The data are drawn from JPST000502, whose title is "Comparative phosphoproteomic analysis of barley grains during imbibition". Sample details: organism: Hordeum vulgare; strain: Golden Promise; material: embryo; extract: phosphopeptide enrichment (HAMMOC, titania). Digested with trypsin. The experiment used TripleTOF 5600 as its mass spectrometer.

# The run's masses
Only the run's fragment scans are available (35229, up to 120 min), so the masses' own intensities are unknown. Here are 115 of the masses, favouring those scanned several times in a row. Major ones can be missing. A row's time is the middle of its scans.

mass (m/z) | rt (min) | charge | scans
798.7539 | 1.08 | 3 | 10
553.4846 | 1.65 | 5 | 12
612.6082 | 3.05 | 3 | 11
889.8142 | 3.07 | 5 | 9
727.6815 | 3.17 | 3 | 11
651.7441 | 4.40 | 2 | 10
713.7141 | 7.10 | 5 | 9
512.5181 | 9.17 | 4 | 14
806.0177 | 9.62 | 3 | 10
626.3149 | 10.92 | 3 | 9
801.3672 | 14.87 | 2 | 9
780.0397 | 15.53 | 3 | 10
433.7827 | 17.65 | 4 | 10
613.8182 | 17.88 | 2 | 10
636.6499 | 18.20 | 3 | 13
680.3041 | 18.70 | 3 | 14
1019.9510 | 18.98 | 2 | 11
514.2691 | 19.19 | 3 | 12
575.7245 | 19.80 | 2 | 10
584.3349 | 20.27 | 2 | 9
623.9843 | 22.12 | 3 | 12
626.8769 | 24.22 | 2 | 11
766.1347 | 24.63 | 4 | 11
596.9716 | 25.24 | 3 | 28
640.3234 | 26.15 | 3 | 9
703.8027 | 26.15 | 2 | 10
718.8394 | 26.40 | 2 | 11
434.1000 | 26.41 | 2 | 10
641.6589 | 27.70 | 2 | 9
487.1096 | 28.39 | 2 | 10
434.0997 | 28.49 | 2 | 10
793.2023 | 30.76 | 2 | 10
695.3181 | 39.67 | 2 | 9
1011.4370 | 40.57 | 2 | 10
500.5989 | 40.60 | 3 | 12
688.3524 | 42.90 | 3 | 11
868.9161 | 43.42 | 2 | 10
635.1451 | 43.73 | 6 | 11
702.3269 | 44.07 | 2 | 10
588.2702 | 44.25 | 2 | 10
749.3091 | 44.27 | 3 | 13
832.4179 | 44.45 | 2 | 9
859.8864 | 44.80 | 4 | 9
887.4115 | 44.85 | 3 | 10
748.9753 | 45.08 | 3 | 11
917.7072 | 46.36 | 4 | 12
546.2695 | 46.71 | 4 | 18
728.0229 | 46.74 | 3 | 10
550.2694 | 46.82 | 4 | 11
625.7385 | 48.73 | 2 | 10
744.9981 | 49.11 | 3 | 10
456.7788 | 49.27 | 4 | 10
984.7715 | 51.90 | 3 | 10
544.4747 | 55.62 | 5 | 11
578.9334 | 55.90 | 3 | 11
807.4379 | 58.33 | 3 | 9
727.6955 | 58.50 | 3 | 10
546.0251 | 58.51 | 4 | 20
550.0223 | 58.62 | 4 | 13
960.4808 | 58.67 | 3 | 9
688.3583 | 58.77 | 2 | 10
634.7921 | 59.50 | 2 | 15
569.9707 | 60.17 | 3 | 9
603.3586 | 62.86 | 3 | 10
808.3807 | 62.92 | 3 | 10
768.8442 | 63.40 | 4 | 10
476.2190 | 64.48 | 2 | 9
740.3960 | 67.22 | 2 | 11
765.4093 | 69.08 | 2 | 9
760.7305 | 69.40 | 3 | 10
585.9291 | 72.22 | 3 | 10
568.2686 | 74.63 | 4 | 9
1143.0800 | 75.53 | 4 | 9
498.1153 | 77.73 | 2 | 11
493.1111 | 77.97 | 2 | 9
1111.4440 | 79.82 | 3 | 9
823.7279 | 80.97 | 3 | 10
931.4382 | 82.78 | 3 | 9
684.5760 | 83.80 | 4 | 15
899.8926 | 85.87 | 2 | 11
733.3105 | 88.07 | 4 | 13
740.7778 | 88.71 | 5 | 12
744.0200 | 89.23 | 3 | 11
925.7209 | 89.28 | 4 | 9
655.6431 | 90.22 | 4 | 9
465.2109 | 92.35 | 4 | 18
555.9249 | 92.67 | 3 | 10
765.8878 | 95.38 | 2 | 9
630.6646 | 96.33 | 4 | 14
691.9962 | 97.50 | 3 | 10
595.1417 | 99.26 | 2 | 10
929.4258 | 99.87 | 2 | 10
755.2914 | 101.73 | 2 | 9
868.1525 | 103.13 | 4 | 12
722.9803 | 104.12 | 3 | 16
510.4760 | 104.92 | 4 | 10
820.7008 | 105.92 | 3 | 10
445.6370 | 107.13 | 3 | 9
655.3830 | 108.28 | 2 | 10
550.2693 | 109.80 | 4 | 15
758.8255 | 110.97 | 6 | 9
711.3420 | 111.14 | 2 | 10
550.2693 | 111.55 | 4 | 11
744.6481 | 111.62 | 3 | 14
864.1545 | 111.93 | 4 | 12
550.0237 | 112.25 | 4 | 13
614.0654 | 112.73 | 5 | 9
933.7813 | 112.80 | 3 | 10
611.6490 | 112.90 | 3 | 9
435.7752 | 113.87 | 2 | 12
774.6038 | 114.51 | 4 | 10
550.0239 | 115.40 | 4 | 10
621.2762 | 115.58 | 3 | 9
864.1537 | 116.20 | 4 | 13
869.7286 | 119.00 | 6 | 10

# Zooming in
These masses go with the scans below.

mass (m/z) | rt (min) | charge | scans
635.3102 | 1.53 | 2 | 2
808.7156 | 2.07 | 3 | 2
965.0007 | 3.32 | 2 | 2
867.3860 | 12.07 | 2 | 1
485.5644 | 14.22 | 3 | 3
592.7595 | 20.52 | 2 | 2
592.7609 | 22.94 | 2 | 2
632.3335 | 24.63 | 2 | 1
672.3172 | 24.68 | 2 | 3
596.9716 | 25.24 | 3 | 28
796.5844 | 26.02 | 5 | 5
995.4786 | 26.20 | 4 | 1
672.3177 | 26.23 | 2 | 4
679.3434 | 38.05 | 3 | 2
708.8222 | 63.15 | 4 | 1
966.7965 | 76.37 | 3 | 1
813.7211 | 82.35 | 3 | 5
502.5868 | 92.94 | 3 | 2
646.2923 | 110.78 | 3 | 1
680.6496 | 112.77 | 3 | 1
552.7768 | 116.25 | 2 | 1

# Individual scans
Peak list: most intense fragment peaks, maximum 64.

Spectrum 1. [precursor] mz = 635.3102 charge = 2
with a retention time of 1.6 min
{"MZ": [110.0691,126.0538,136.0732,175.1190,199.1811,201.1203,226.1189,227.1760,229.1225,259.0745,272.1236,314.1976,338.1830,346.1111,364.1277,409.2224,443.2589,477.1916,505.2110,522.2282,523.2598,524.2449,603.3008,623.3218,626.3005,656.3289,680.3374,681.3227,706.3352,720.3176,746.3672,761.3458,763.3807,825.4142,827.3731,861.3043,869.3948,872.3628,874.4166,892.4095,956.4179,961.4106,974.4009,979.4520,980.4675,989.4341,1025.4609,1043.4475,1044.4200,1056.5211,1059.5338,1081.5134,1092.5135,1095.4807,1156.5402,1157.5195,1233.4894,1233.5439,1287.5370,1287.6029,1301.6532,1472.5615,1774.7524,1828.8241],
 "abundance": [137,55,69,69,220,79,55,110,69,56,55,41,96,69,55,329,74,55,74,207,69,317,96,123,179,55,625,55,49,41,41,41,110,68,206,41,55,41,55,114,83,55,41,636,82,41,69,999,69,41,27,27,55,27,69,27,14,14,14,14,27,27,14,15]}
Best candidate: LLSEM[+15.9949]GVDAYR, 99%
Ions assigned: 136.0732 (Y immonium); 175.1190 (y1); 199.1811 (a2); 227.1760 (b2); 272.1236 (GVD internal); 338.1830 (y2); 409.2224 (y3); 522.2282 (y9(2+)); 524.2449 (y4); 623.3218 (y5); 626.3005 (prec-H2O(2+)); 680.3374 (y6); 827.3731 (y7); 956.4179 (y8); 979.4520 (y9-CH4SO); 1043.4475 (y9); 1156.5402 (y10)

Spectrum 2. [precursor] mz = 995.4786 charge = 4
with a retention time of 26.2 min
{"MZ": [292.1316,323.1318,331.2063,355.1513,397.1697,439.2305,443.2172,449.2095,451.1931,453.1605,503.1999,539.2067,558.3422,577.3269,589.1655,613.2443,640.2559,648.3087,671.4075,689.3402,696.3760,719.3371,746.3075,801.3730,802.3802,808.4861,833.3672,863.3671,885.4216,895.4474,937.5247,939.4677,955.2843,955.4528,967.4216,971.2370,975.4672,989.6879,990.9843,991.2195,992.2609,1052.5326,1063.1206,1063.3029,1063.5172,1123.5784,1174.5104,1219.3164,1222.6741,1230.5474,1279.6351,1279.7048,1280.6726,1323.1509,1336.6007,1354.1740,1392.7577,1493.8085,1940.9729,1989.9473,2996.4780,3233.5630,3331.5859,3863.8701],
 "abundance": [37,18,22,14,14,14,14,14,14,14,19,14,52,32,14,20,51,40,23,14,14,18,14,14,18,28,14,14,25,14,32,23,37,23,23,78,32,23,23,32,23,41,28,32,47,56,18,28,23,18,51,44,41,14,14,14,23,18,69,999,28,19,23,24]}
Best candidate: YQNNKPGT[+79.9663]PVRSPANNDAQESHTIGVADEHIGAVVGR, 65% or YQNNKPGTPVRS[+79.9663]PANNDAQESHTIGVADEHIGAVVGR, 20% or YQNNKPGTPVRSPANNDAQES[+79.9663]HTIGVADEHIGAVVGR, 5%
Ions assigned (best match): 292.1316 (b2); 331.2063 (y3); 439.2305 (SHTI internal); 443.2172 (b8-H3PO4(2+)); 558.3422 (y6); 648.3087 (b5); 671.4075 (y7); 802.3802 (b7); 808.4861 (y8); 885.4216 (b8-H3PO4); 937.5247 (y9); 967.4216 (b17(2+)); 990.9843 (prec-H2O(4+)); 991.2195 (prec-NH3(4+)); 1052.5326 (y10); 1123.5784 (y11); 1222.6741 (y12); 1392.7577 (y14); 1493.8085 (y15); 1989.9473 (prec(2+)); 2996.4780 (y29); 3233.5630 (y32-H3PO4); 3331.5859 (y32)

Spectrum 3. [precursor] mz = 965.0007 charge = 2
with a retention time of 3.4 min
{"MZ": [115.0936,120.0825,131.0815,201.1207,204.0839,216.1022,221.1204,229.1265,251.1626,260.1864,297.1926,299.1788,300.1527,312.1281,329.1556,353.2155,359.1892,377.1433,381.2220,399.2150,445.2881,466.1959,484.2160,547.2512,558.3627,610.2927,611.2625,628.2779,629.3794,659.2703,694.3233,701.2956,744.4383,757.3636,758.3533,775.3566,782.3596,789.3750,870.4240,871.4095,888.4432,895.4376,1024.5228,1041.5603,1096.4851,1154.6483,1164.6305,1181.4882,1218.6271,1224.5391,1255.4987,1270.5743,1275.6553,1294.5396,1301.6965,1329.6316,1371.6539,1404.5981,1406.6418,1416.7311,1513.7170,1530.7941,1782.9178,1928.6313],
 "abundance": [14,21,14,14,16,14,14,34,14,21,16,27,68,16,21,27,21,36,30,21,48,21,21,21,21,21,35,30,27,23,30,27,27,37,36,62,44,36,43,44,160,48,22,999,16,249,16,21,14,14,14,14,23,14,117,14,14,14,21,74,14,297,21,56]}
Best candidate: EVAVNDFLPAEDAINAIK, 99%
Ions assigned: 120.0825 (F immonium); 201.1207 (a2); 300.1527 (b3); 558.3627 (y5); 610.2927 (b6-H2O); 611.2625 (b6-NH3); 744.4383 (y7); 757.3636 (b7-H2O); 775.3566 (b7); 870.4240 (b8-H2O); 871.4095 (b8-NH3); 888.4432 (b8); 1024.5228 (y10-NH3); 1041.5603 (y10); 1154.6483 (y11); 1301.6965 (y12); 1371.6539 (b13); 1416.7311 (y13); 1530.7941 (y14); 1782.9178 (b17)

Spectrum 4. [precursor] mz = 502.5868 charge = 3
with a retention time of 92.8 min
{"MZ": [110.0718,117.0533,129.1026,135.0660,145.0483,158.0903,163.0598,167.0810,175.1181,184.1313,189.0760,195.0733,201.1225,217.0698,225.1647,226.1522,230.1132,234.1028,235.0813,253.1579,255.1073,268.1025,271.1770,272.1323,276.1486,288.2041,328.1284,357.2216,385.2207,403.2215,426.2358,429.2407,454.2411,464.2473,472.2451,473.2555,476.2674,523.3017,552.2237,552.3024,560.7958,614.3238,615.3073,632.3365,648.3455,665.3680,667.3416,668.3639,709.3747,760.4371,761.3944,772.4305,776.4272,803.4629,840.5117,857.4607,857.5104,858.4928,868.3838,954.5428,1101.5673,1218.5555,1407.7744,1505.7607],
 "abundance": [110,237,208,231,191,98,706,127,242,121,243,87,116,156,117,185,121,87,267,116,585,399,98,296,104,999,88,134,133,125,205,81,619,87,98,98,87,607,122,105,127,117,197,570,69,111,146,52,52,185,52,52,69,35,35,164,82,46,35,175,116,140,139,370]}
Best candidate: DRLS[+79.9663]PPKQTDLR, 99%
Ions assigned: 158.0903 (y1-NH3); 175.1181 (y1); 230.1132 (QT internal); 255.1073 (b2-NH3); 268.1025 (b4-NH3(2+)); 271.1770 (y2-NH3); 272.1323 (b2); 276.1486 (b5-H3PO4(2+)); 288.2041 (y2); 357.2216 (a3); 385.2207 (b3); 429.2407 (y7(2+)); 454.2411 (b4-H3PO4); 464.2473 (y11(3+)); 552.2237 (b4); 560.7958 (b10-H3PO4(2+)); 614.3238 (y5-H2O); 615.3073 (y5-NH3); 632.3365 (y5); 648.3455 (b6-H3PO4); 667.3416 (PPKQTD internal); 760.4371 (y6); 776.4272 (b7-H3PO4); 954.5428 (y8); 1218.5555 (b10); 1505.7607 (prec)

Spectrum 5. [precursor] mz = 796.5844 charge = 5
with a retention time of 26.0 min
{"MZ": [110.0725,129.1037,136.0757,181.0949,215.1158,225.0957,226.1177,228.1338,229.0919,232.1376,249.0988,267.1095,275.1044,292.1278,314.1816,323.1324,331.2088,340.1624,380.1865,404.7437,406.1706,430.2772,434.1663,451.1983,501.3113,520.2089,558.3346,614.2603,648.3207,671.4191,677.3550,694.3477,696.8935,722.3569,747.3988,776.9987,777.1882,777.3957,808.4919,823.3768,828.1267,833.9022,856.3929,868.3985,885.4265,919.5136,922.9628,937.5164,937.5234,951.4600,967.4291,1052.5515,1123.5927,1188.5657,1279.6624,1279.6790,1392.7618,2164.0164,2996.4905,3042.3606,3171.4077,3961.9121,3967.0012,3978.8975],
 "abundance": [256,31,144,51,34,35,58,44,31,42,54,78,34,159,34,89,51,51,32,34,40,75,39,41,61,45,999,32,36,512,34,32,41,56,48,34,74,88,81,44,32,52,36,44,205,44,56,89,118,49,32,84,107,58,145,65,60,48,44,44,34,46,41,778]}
Best candidate: YQNNKPGT[+79.9663]PVRSPANNDAQESHTIGVADEHIGAVVGR, 75% or YQNNKPGTPVRS[+79.9663]PANNDAQESHTIGVADEHIGAVVGR, 20%
Ions assigned (best match): 110.0725 (H immonium); 136.0757 (Y immonium); 215.1158 (y2-NH3); 225.0957 (SH internal); 228.1338 (GVA internal); 229.0919 (NN internal); 232.1376 (y2); 249.0988 (EH-H2O internal); 267.1095 (EH internal); 275.1044 (b2-NH3); 292.1278 (b2); 314.1816 (y3-NH3); 331.2088 (y3); 404.7437 (y8(2+)); 406.1706 (b3); 430.2772 (y4); 501.3113 (y5); 520.2089 (b4); 558.3346 (y6); 648.3207 (b5); 671.4191 (y7); 696.8935 (y14(2+)); 747.3988 (y15(2+)); 776.9987 (prec-H3PO4(5+)); 808.4919 (y8); 885.4265 (b8-H3PO4); 919.5136 (y9-H2O); 937.5234 (y9); 967.4291 (b17(2+)); 1052.5515 (y10); 1123.5927 (y11); 1279.6790 (y13); 1392.7618 (y14); 2164.0164 (b20-H3PO4); 2996.4905 (y29); 3042.3606 (b28); 3171.4077 (b29); 3978.8975 (prec)

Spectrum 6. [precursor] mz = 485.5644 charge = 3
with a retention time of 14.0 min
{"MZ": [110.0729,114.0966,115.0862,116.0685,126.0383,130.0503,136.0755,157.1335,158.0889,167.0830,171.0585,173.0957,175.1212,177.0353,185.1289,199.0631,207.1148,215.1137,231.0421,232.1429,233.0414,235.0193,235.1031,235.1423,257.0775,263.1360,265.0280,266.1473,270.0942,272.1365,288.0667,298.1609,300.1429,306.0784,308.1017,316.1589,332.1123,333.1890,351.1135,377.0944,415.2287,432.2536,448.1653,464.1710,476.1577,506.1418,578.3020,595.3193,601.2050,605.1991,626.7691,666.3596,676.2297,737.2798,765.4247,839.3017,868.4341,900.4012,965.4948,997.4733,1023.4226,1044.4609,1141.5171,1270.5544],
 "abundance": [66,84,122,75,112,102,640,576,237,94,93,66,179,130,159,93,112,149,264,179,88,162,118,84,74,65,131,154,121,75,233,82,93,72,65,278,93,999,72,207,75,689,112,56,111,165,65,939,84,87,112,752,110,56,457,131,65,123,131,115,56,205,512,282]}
Best candidate: LAPC[+305.0682]VAYVTGR, 75%
Ions assigned: 136.0755 (Y immonium); 157.1335 (a2); 175.1212 (y1); 185.1289 (b2); 215.1137 (y2-NH3); 232.1429 (y2); 298.1609 (y5(2+)); 316.1589 (y3-NH3); 333.1890 (y3); 415.2287 (y4-NH3); 432.2536 (y4); 578.3020 (y5-NH3); 595.3193 (y5); 626.7691 (y9-H2O(2+)); 666.3596 (y6); 765.4247 (y7); 839.3017 (PC[+305.0682]VAY internal); 1023.4226 (b7); 1270.5544 (y9)

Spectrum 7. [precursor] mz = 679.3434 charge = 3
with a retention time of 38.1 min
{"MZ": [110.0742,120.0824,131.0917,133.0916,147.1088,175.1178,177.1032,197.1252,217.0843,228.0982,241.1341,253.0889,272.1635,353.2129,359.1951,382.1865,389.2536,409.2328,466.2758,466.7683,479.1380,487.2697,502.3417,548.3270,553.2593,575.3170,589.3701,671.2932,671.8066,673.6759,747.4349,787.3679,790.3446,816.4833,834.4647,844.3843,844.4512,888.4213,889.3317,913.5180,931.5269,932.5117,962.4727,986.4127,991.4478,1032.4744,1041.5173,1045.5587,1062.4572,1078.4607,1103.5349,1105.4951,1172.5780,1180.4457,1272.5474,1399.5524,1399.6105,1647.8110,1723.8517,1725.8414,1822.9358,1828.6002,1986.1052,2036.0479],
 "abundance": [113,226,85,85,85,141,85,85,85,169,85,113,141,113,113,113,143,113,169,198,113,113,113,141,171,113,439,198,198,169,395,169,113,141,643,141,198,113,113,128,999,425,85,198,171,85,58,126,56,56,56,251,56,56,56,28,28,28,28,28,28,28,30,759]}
Best candidate: M[+15.9949]EGKPVEGFNPSSASLLTR, 99%
Ions assigned: 120.0824 (F immonium); 175.1178 (y1); 359.1951 (SASL internal); 389.2536 (y3); 502.3417 (y4); 553.2593 (b10(2+)); 589.3701 (y5); 673.6759 (prec-NH3(3+)); 747.4349 (y7); 787.3679 (b7); 834.4647 (y8); 844.3843 (b8); 913.5180 (y9-H2O); 931.5269 (y9); 991.4478 (b9); 1045.5587 (y10); 1105.4951 (b10); 1272.5474 (b12-NH3)

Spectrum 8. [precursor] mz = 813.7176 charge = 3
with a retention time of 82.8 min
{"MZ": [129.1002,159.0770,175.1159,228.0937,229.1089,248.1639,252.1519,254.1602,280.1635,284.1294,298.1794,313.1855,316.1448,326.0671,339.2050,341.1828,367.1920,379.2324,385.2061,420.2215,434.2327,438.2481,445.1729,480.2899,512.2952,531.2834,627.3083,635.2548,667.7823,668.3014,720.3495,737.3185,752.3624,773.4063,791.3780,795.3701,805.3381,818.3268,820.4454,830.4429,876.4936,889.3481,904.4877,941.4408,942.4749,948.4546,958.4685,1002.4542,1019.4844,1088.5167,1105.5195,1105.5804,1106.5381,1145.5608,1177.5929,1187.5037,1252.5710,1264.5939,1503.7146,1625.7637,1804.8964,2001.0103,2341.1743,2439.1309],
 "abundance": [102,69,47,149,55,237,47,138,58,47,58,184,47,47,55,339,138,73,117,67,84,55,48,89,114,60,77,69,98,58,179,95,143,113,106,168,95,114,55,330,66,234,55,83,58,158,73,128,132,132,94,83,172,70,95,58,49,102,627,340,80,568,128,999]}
Best candidate: SAS[+79.9663]LPVTSIPAASASASFSDSLHR, 90%
Ions assigned: 159.0770 (b2); 175.1159 (y1); 228.0937 (b3-H3PO4); 280.1635 (PVT-H2O internal); 298.1794 (PVT internal); 341.1828 (b4-H3PO4); 385.2061 (PVTS internal); 512.2952 (y4); 752.3624 (y15(2+)); 805.3381 (b8-H2O); 948.4546 (y8); 1002.4542 (y9-NH3); 1019.4844 (y9); 1088.5167 (y10-H2O); 1106.5381 (y10); 1264.5939 (y12); 1503.7146 (y15); 1804.8964 (y18); 2001.0103 (y20)

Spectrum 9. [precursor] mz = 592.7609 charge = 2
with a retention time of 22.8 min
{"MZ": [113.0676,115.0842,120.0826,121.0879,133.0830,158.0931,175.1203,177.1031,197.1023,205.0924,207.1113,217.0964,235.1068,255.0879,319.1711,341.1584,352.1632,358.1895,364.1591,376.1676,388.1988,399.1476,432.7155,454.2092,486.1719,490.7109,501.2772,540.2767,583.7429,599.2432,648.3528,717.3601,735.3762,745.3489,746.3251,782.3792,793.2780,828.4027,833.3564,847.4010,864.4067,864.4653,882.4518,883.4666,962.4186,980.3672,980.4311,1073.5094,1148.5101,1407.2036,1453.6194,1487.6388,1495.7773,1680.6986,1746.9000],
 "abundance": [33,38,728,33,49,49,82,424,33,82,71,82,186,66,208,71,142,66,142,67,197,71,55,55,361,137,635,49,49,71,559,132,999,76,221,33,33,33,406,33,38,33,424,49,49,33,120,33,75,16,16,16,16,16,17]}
Best candidate: GFFSFLS[+79.9663]SGR, 95%
Ions assigned: 120.0826 (F immonium); 121.0879 (F immonium iso1); 158.0931 (y1-NH3); 175.1203 (y1); 177.1031 (a2); 207.1113 (FS-CO internal); 217.0964 (FS-H2O internal); 235.1068 (FS internal); 319.1711 (y3); 352.1632 (b3); 388.1988 (y4-H3PO4); 486.1719 (y4); 490.7109 (y8(2+)); 501.2772 (y5-H3PO4); 599.2432 (y5); 648.3528 (y6-H3PO4); 735.3762 (y7-H3PO4); 746.3251 (y6); 833.3564 (y7); 882.4518 (y8-H3PO4); 962.4186 (y8-H2O); 980.4311 (y8)

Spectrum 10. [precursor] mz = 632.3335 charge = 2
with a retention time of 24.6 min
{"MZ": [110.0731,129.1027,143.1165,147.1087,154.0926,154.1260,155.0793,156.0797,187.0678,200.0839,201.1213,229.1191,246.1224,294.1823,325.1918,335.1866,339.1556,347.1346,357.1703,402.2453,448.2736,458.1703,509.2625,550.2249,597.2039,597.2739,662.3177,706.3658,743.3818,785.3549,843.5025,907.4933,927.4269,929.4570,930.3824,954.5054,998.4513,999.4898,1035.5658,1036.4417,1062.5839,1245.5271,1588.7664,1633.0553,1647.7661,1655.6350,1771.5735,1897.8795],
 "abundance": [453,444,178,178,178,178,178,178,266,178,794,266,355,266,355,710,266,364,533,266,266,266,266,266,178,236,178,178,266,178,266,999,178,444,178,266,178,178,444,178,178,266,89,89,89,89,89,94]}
Best candidate: DLQAM[+15.9949]QLLSTK, 90%
Ions assigned: 129.1027 (y1-H2O); 201.1213 (a2); 229.1191 (b2); 335.1866 (y3); 347.1346 (QAM[+15.9949] internal); 357.1703 (b3); 448.2736 (y4); 907.4933 (y8); 999.4898 (b9-NH3); 1035.5658 (y9)

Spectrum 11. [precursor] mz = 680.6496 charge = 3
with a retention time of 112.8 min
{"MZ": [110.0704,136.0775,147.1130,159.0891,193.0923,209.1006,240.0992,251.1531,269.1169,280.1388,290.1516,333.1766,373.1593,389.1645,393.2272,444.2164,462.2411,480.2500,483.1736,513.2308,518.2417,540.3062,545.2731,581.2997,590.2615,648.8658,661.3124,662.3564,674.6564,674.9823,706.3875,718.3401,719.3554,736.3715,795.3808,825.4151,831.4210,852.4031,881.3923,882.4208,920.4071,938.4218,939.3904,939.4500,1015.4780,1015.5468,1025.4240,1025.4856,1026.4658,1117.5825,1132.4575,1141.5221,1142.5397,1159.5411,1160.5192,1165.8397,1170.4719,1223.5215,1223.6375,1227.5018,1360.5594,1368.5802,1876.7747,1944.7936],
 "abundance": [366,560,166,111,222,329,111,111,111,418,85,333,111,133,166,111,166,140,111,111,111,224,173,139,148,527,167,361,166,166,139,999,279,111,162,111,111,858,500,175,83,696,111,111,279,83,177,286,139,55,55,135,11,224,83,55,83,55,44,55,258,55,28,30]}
Best candidate: AHALSTVDGYSGYGAEQGEK, 99%
Ions assigned: 110.0704 (H immonium); 136.0775 (Y immonium); 147.1130 (y1); 209.1006 (b2); 280.1388 (b3); 333.1766 (y3); 393.2272 (b4); 444.2164 (y4-NH3); 462.2411 (b5-H2O); 480.2500 (b5); 513.2308 (y10(2+)); 581.2997 (b6); 661.3124 (y6); 662.3564 (b7-H2O); 674.6564 (prec-H2O(3+)); 674.9823 (prec-NH3(3+)); 718.3401 (y7); 881.3923 (y8); 920.4071 (y9-H2O); 938.4218 (y9); 1015.4780 (b10); 1141.5221 (b12-H2O); 1159.5411 (b12); 1360.5594 (y13); 1876.7747 (b19-NH3)

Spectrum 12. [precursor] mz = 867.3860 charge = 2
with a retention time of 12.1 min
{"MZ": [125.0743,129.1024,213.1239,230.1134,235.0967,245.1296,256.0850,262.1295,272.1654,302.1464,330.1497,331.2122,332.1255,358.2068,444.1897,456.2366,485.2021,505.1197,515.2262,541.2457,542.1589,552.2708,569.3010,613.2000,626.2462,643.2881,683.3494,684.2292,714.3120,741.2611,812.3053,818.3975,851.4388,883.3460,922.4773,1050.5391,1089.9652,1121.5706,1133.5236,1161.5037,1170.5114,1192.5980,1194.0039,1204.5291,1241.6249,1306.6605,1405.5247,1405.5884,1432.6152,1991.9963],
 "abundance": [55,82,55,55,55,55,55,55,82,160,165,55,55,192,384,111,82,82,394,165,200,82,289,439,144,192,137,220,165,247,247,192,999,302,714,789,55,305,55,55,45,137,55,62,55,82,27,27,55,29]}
Best candidate: [+42.0106]-AS[+79.9663]FNAAGAAPANPNPNK, 99%
Ions assigned: 129.1024 (y1-H2O); 330.1497 (b3-H3PO4); 358.2068 (y3); 444.1897 (b4-H3PO4); 515.2262 (b5-H3PO4); 542.1589 (b4); 552.2708 (y5-NH3); 569.3010 (y5); 613.2000 (b5); 643.2881 (b7-H3PO4); 683.3494 (y6); 684.2292 (b6); 714.3120 (b8-H3PO4); 741.2611 (b7); 812.3053 (b8); 818.3975 (prec-H3PO4(2+)); 851.4388 (y8); 883.3460 (b9); 922.4773 (y9); 1050.5391 (y11); 1121.5706 (y12); 1192.5980 (y13); 1306.6605 (y14)

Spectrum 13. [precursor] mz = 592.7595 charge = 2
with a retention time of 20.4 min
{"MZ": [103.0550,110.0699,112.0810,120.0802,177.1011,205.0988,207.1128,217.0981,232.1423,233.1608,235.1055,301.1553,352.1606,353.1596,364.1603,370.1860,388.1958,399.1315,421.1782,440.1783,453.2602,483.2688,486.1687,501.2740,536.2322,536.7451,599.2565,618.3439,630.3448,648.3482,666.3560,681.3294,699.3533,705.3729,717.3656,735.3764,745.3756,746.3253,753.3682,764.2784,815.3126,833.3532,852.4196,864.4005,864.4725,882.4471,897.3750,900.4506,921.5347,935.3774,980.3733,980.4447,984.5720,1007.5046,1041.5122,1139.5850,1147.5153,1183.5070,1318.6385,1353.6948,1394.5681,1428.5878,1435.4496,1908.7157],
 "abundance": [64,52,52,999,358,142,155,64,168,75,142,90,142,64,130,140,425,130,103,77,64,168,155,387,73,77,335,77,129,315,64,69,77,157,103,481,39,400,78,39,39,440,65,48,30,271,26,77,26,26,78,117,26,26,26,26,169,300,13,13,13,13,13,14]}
The same precursor as scan 9, but 2 min earlier. A modification may sit on another residue here, which would move the fragments between the two sites. Shared peaks include scan 9's b3, y4, y5, y6 and y7.
Best candidate: GFFSFLSS[+79.9663]GR, 90% or GFFSFLS[+79.9663]SGR, 10%
Ions assigned (best match): 120.0802 (F immonium); 177.1011 (a2); 205.0988 (b2); 232.1423 (y2); 352.1606 (b3); 388.1958 (y4-H3PO4); 399.1315 (y3); 486.1687 (y4); 501.2740 (y5-H3PO4); 599.2565 (y5); 648.3482 (y6-H3PO4); 681.3294 (b6-H2O); 699.3533 (b6); 735.3764 (y7-H3PO4); 746.3253 (y6); 833.3532 (y7); 882.4471 (y8-H3PO4); 935.3774 (b8-H2O)

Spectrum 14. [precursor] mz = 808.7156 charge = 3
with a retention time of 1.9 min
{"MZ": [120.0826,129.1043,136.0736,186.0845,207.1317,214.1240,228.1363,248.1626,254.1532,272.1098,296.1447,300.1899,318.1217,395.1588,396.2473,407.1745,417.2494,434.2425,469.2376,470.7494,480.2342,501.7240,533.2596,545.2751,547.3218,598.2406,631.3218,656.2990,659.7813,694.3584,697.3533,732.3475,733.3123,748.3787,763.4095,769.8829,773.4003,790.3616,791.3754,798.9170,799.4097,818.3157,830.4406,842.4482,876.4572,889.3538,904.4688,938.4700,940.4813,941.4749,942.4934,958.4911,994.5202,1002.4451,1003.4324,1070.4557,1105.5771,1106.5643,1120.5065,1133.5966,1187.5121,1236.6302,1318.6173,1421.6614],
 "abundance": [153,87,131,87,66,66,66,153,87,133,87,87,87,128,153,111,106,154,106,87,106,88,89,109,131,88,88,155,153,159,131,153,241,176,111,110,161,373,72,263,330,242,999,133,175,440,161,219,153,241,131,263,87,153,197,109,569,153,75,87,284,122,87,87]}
Best candidate: RPPS[+79.9663]GGADAIGQMFQGPELWTK isolated at M+1, 90%
Ions assigned: 120.0826 (F immonium); 248.1626 (y2); 407.1745 (QMF internal); 434.2425 (y3); 470.7494 (y8-H2O(2+)); 501.7240 (b10(2+)); 545.2751 (b12-H3PO4(2+)); 547.3218 (y4); 659.7813 (b13(2+)); 733.3123 (b14(2+)); 791.3754 (b9-H3PO4); 818.3157 (b8); 830.4406 (y7); 889.3538 (b9); 904.4688 (b10-H3PO4); 940.4813 (y8-H2O); 941.4749 (y8-NH3); 958.4911 (y8); 1002.4451 (b10); 1105.5771 (y9); 1187.5121 (b12); 1236.6302 (y10); 1421.6614 (y12)

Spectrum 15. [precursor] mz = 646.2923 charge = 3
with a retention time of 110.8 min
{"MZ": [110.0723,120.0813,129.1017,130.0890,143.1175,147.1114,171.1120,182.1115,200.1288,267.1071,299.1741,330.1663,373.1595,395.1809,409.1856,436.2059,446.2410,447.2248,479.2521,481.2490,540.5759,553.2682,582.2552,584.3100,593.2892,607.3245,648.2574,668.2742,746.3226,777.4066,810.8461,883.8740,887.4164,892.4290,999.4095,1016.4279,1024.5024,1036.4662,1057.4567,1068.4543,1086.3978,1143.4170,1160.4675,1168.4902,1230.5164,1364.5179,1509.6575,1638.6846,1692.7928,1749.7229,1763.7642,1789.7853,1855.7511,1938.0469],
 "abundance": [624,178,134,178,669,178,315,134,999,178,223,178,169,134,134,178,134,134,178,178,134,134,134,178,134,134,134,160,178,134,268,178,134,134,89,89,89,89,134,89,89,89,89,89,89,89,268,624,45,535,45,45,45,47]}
Best candidate: GIQGATSHC[+305.0682]LGQNFAK, 35%
Ions assigned: 110.0723 (H immonium); 120.0813 (F immonium); 129.1017 (y1-H2O); 143.1175 (a2); 147.1114 (y1); 171.1120 (b2); 299.1741 (b3); 479.2521 (y4); 607.3245 (y5); 777.4066 (y7); 810.8461 (y13-H2O(2+)); 883.8740 (y14(2+)); 1143.4170 (b9-NH3); 1160.4675 (b9); 1168.4902 (y8-NH3); 1638.6846 (y13); 1749.7229 (y14-NH3)

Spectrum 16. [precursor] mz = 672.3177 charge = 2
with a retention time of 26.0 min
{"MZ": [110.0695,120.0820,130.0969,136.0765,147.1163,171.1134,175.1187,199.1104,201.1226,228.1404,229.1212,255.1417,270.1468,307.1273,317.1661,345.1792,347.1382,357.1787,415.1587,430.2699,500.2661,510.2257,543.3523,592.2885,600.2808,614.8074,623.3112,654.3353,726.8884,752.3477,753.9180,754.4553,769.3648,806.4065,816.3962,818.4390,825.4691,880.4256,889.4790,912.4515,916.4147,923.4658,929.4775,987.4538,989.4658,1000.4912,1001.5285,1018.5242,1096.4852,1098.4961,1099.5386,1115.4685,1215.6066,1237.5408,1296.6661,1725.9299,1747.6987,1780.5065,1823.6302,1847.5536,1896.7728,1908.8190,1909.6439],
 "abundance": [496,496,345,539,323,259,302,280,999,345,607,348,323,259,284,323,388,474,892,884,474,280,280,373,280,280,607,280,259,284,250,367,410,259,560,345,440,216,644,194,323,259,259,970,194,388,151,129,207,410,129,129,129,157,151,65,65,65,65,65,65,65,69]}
Relative to scan 10, this peptide measures about 79.97 Da heavier. The peaks in common include scan 10's b2 and b3. Moved by the same mass: that scan's y3 to 415.1587, y8 to 987.4538.
Best candidate: DLQAM[+15.9949]QLLST[+79.9663]K, 55% or DLQAM[+15.9949]QLLS[+79.9663]TK, 45%
Ions assigned (best match): 201.1226 (a2); 229.1212 (b2); 347.1382 (QAM[+15.9949] internal); 357.1787 (b3); 415.1587 (y3); 430.2699 (y4-H3PO4); 510.2257 (y4-H2O); 543.3523 (y5-H3PO4); 614.8074 (y10(2+)); 623.3112 (y5-H2O); 752.3477 (y6-NH3); 816.3962 (b7); 818.4390 (y7-H3PO4); 889.4790 (y8-H3PO4); 912.4515 (b8-NH3); 916.4147 (y7); 923.4658 (y8-CH4SO); 929.4775 (b8); 987.4538 (y8); 1098.4961 (y9-NH3); 1099.5386 (b10-H3PO4)

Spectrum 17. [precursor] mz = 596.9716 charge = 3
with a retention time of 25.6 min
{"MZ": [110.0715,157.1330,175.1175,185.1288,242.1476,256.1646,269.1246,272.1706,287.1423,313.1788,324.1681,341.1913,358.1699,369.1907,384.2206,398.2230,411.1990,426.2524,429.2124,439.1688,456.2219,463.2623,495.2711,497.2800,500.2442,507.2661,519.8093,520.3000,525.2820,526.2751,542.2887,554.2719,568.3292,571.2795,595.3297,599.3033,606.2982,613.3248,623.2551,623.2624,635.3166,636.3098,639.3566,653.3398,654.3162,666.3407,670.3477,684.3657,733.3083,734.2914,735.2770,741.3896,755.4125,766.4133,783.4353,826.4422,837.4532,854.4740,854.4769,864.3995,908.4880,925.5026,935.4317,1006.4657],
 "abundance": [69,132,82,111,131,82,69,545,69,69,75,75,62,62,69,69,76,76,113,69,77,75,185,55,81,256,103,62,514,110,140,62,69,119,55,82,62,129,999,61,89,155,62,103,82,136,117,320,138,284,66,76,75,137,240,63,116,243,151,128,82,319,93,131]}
Best candidate: LAASQAAAVAAIQPSS[+79.9663]PR, 99%
Ions assigned: 157.1330 (a2); 175.1175 (y1); 185.1288 (b2); 242.1476 (IQ internal); 256.1646 (b3); 272.1706 (y2); 341.1913 (y3-H3PO4); 358.1699 (AASQ internal); 384.2206 (AAIQ internal); 439.1688 (y3); 525.2820 (y5-H3PO4); 542.2887 (b6); 595.3297 (b7-H2O); 613.3248 (b7); 623.2551 (y5); 653.3398 (y6-H3PO4); 684.3657 (b8); 733.3083 (y6-H2O); 734.2914 (y6-NH3); 766.4133 (b9-NH3); 783.4353 (b9); 837.4532 (b10-NH3); 854.4740 (b10); 864.3995 (y7); 908.4880 (b11-NH3); 925.5026 (b11); 935.4317 (y8); 1006.4657 (y9)

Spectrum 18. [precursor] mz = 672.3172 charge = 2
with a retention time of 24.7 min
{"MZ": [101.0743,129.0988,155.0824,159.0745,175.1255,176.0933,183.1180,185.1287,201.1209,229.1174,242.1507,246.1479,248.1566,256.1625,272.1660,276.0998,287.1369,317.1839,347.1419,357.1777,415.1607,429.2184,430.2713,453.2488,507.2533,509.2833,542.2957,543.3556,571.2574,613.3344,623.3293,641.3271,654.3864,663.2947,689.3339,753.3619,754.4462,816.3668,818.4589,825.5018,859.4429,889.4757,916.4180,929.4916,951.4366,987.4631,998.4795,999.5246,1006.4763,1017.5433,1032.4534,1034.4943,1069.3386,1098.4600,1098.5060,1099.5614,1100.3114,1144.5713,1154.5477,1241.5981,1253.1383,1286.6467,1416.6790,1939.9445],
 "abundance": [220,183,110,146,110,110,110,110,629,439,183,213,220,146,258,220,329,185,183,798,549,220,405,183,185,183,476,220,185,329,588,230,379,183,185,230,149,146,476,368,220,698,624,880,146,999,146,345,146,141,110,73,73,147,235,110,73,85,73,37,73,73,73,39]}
Relative to scan 10, the neutral mass is about 79.97 Da heavier. Recurring here: scan 10's b2 and b3. Shifted by that mass: that scan's y3 to 415.1607, y8 to 987.4631.
Best candidate: DLQAM[+15.9949]QLLS[+79.9663]TK, 85% or DLQAM[+15.9949]QLLST[+79.9663]K, 10%
Ions assigned (best match): 201.1209 (a2); 229.1174 (b2); 242.1507 (LQ internal); 248.1566 (y2); 276.0998 (M[+15.9949]Q internal); 317.1839 (y3-H3PO4); 357.1777 (b3); 415.1607 (y3); 430.2713 (y4-H3PO4); 509.2833 (y9-H3PO4(2+)); 543.3556 (y5-H3PO4); 623.3293 (prec-H3PO4(2+)); 641.3271 (y5); 818.4589 (y7-H3PO4); 889.4757 (y8-H3PO4); 916.4180 (y7); 929.4916 (b8); 987.4631 (y8); 998.4795 (b9-H3PO4); 1017.5433 (y9-H3PO4); 1098.5060 (y9-NH3); 1099.5614 (b10-H3PO4)

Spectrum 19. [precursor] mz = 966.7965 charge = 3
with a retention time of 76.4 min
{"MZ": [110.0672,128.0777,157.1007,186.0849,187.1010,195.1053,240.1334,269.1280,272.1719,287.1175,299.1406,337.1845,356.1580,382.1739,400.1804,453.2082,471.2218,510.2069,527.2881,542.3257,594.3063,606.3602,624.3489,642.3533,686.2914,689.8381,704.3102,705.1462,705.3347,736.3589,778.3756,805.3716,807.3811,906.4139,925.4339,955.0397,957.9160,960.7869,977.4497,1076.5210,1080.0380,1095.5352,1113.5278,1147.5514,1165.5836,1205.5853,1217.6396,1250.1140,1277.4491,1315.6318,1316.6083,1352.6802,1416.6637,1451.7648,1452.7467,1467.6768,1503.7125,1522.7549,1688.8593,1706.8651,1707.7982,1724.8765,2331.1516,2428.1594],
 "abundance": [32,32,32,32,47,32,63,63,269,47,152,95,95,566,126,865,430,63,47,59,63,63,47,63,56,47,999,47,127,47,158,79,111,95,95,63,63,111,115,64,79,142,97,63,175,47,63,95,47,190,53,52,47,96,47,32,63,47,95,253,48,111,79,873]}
Best candidate: [+42.0106]-AQGTAPPAAGGGGGGVFSTPAAVATTPPGT[+79.9663]PR, 65% or [+42.0106]-AQGTAPPAAGGGGGGVFSTPAAVATT[+79.9663]PPGTPR, 30%
Ions assigned (best match): 128.0777 (y2-NH3(2+)); 240.1334 (PAA internal); 272.1719 (y2); 299.1406 (b3); 337.1845 (APPA internal); 382.1739 (b4-H2O); 400.1804 (b4); 453.2082 (b5-H2O); 471.2218 (b5); 510.2069 (y4); 686.2914 (y6-H2O); 704.3102 (y6); 736.3589 (b8); 805.3716 (y7); 906.4139 (y8); 960.7869 (prec-H2O(3+)); 977.4497 (y9); 1076.5210 (y10); 1147.5514 (y11); 1165.5836 (y27-H3PO4(2+)); 1205.5853 (y27-H2O(2+)); 1217.6396 (y13-H3PO4); 1250.1140 (y28(2+)); 1315.6318 (y13); 1416.6637 (y14); 1503.7125 (y15); 2331.1516 (y26); 2428.1594 (y27)

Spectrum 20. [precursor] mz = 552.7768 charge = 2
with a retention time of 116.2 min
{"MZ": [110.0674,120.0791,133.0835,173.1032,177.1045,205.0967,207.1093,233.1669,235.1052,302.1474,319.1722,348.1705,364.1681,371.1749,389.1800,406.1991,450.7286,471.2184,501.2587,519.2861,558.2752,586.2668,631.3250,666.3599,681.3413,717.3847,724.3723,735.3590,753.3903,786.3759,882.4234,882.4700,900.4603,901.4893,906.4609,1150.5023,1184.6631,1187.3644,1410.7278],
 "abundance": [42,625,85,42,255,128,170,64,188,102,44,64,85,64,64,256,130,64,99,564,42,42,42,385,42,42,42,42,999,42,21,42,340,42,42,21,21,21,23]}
Compared with scan 13, this peptide measures about 79.97 Da lighter. Shared peaks include scan 13's b2. Shifted by that mass: scan 13's y3 to 319.1722, y4 to 406.1991, y5 to 519.2861, y6 to 666.3599, y7 to 753.3903.
Best candidate: GFFSFLSSGR, 99%
Ions assigned: 120.0791 (F immonium); 177.1045 (a2); 205.0967 (b2); 235.1052 (FS internal); 302.1474 (y3-NH3); 319.1722 (y3); 389.1800 (y4-NH3); 406.1991 (y4); 450.7286 (y8(2+)); 519.2861 (y5); 586.2668 (b5); 666.3599 (y6); 681.3413 (b6-H2O); 753.3903 (y7); 786.3759 (b7); 900.4603 (y8)

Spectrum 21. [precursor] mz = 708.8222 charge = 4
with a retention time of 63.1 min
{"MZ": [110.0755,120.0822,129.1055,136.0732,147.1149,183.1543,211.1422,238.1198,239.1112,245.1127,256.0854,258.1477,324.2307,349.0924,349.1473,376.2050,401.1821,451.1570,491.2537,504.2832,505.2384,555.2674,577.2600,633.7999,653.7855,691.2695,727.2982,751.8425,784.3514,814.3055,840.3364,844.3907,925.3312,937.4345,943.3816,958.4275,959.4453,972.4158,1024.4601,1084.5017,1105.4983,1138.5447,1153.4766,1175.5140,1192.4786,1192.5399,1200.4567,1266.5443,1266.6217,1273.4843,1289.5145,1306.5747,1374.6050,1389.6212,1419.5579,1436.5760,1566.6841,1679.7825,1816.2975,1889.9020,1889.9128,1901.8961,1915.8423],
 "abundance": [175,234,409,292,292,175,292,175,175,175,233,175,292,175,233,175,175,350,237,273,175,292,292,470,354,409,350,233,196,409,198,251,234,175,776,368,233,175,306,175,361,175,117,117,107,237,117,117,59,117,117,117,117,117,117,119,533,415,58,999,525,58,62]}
Best candidate: KYGC[+305.0682]SVPLLLM[+15.9949]NSFNTHDDTQK, 80%
Ions assigned: 120.0822 (F immonium); 136.0732 (Y immonium); 147.1149 (y1); 258.1477 (y2-NH3); 324.2307 (PLL internal); 491.2537 (y4); 577.2600 (b8(2+)); 633.7999 (b9(2+)); 653.7855 (y11(2+)); 727.2982 (y12(2+)); 844.3907 (y7); 943.3816 (b6); 958.4275 (y8); 1105.4983 (y9); 1175.5140 (y10-NH3); 1192.5399 (y10); 1289.5145 (y11-NH3); 1306.5747 (y11); 1389.6212 (y12-CH4SO); 1436.5760 (y12-NH3); 1566.6841 (y13); 1679.7825 (y14); 1889.9020 (y16)

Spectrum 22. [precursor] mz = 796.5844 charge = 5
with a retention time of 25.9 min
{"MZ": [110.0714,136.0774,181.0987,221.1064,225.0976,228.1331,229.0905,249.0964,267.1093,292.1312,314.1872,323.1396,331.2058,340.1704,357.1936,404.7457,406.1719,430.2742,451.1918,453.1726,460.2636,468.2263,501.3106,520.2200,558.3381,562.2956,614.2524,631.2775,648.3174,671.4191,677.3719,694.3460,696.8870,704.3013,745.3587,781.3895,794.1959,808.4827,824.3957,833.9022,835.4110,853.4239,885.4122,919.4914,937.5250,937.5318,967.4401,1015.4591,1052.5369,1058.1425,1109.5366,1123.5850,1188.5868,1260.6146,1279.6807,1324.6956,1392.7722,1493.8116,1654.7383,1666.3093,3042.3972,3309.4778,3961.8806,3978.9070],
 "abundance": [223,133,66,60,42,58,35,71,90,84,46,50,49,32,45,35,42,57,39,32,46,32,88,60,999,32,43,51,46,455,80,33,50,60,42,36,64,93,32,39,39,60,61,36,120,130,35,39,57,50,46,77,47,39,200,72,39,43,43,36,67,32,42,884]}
Best candidate: YQNNKPGT[+79.9663]PVRSPANNDAQESHTIGVADEHIGAVVGR, 50% or YQNNKPGTPVRS[+79.9663]PANNDAQESHTIGVADEHIGAVVGR, 45%
Ions assigned (best match): 110.0714 (H immonium); 136.0774 (Y immonium); 225.0976 (SH internal); 228.1331 (GVA internal); 267.1093 (EH internal); 292.1312 (b2); 314.1872 (y3-NH3); 331.2058 (y3); 404.7457 (y8(2+)); 406.1719 (b3); 430.2742 (y4); 453.1726 (ADEH internal); 460.2636 (y9-H2O(2+)); 501.3106 (y5); 520.2200 (b4); 558.3381 (y6); 562.2956 (y11(2+)); 631.2775 (b5-NH3); 648.3174 (b5); 671.4191 (y7); 696.8870 (y14(2+)); 745.3587 (b6); 808.4827 (y8); 885.4122 (b8-H3PO4); 937.5250 (y9); 967.4401 (b17(2+)); 1052.5369 (y10); 1123.5850 (y11); 1279.6807 (y13); 1324.6956 (b12-H3PO4); 1392.7722 (y14); 1493.8116 (y15); 1654.7383 (b30(2+)); 1666.3093 (y32(2+)); 3042.3972 (b28); 3978.9070 (prec)

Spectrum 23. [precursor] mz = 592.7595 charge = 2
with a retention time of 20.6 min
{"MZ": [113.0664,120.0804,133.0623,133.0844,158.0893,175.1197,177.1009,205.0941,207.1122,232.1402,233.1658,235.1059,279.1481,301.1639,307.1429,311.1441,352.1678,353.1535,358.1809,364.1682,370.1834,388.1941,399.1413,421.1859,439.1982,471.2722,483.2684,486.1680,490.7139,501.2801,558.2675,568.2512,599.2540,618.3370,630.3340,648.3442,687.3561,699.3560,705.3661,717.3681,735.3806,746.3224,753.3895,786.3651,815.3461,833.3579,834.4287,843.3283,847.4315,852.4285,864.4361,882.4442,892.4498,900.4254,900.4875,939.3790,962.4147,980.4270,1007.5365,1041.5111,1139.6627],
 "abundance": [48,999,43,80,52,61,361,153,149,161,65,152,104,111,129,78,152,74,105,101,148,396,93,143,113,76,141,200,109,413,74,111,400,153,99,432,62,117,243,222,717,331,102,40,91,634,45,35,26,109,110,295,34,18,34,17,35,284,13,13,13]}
Same precursor as scan 13 and at about the same time. The peaks in common include scan 13's b3, b6, y2, y3, y4, y5, y6 and y7.
Best candidate: GFFSFLSS[+79.9663]GR, 99%
Ions assigned: 120.0804 (F immonium); 158.0893 (y1-NH3); 175.1197 (y1); 177.1009 (a2); 205.0941 (b2); 207.1122 (FS-CO internal); 232.1402 (y2); 235.1059 (FS internal); 301.1639 (y3-H3PO4); 352.1678 (b3); 388.1941 (y4-H3PO4); 399.1413 (y3); 421.1859 (b4-H2O); 439.1982 (b4); 486.1680 (y4); 490.7139 (y8(2+)); 501.2801 (y5-H3PO4); 568.2512 (b5-H2O); 599.2540 (y5); 648.3442 (y6-H3PO4); 699.3560 (b6); 735.3806 (y7-H3PO4); 746.3224 (y6); 815.3461 (y7-H2O); 833.3579 (y7); 882.4442 (y8-H3PO4); 962.4147 (y8-H2O); 980.4270 (y8)

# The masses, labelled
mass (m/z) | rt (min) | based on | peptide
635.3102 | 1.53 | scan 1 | LLSEM[+15.9949]GVDAYR
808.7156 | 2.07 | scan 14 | RPPS[+79.9663]GGADAIGQMFQGPELWTK isolated at M+1
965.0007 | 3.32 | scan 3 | EVAVNDFLPAEDAINAIK
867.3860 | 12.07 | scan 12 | [+42.0106]-AS[+79.9663]FNAAGAAPANPNPNK
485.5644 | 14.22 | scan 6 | LAPC[+305.0682]VAYVTGR (uncertain)
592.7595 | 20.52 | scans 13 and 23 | GFFSFLSS[+79.9663]GR
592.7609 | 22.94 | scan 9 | GFFSFLS[+79.9663]SGR
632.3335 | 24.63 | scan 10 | DLQAM[+15.9949]QLLSTK
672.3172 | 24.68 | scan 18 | DLQAM[+15.9949]QLLS[+79.9663]TK (site uncertain)
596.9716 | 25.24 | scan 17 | LAASQAAAVAAIQPSS[+79.9663]PR
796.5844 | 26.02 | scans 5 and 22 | YQNNKPGT[+79.9663]PVRSPANNDAQESHTIGVADEHIGAVVGR (site uncertain)
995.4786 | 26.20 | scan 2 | YQNNKPGT[+79.9663]PVRSPANNDAQESHTIGVADEHIGAVVGR (site uncertain)
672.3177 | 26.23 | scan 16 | DLQAM[+15.9949]QLLST[+79.9663]K (site uncertain)
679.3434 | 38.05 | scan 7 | M[+15.9949]EGKPVEGFNPSSASLLTR
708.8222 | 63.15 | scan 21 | KYGC[+305.0682]SVPLLLM[+15.9949]NSFNTHDDTQK (uncertain)
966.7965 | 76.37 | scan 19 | [+42.0106]-AQGTAPPAAGGGGGGVFSTPAAVATTPPGT[+79.9663]PR (site uncertain)
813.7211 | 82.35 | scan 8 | SAS[+79.9663]LPVTSIPAASASASFSDSLHR
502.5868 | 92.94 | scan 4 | DRLS[+79.9663]PPKQTDLR
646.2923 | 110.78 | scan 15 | GIQGATSHC[+305.0682]LGQNFAK (only a guess)
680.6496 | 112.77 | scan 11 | AHALSTVDGYSGYGAEQGEK
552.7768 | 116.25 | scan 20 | GFFSFLSSGR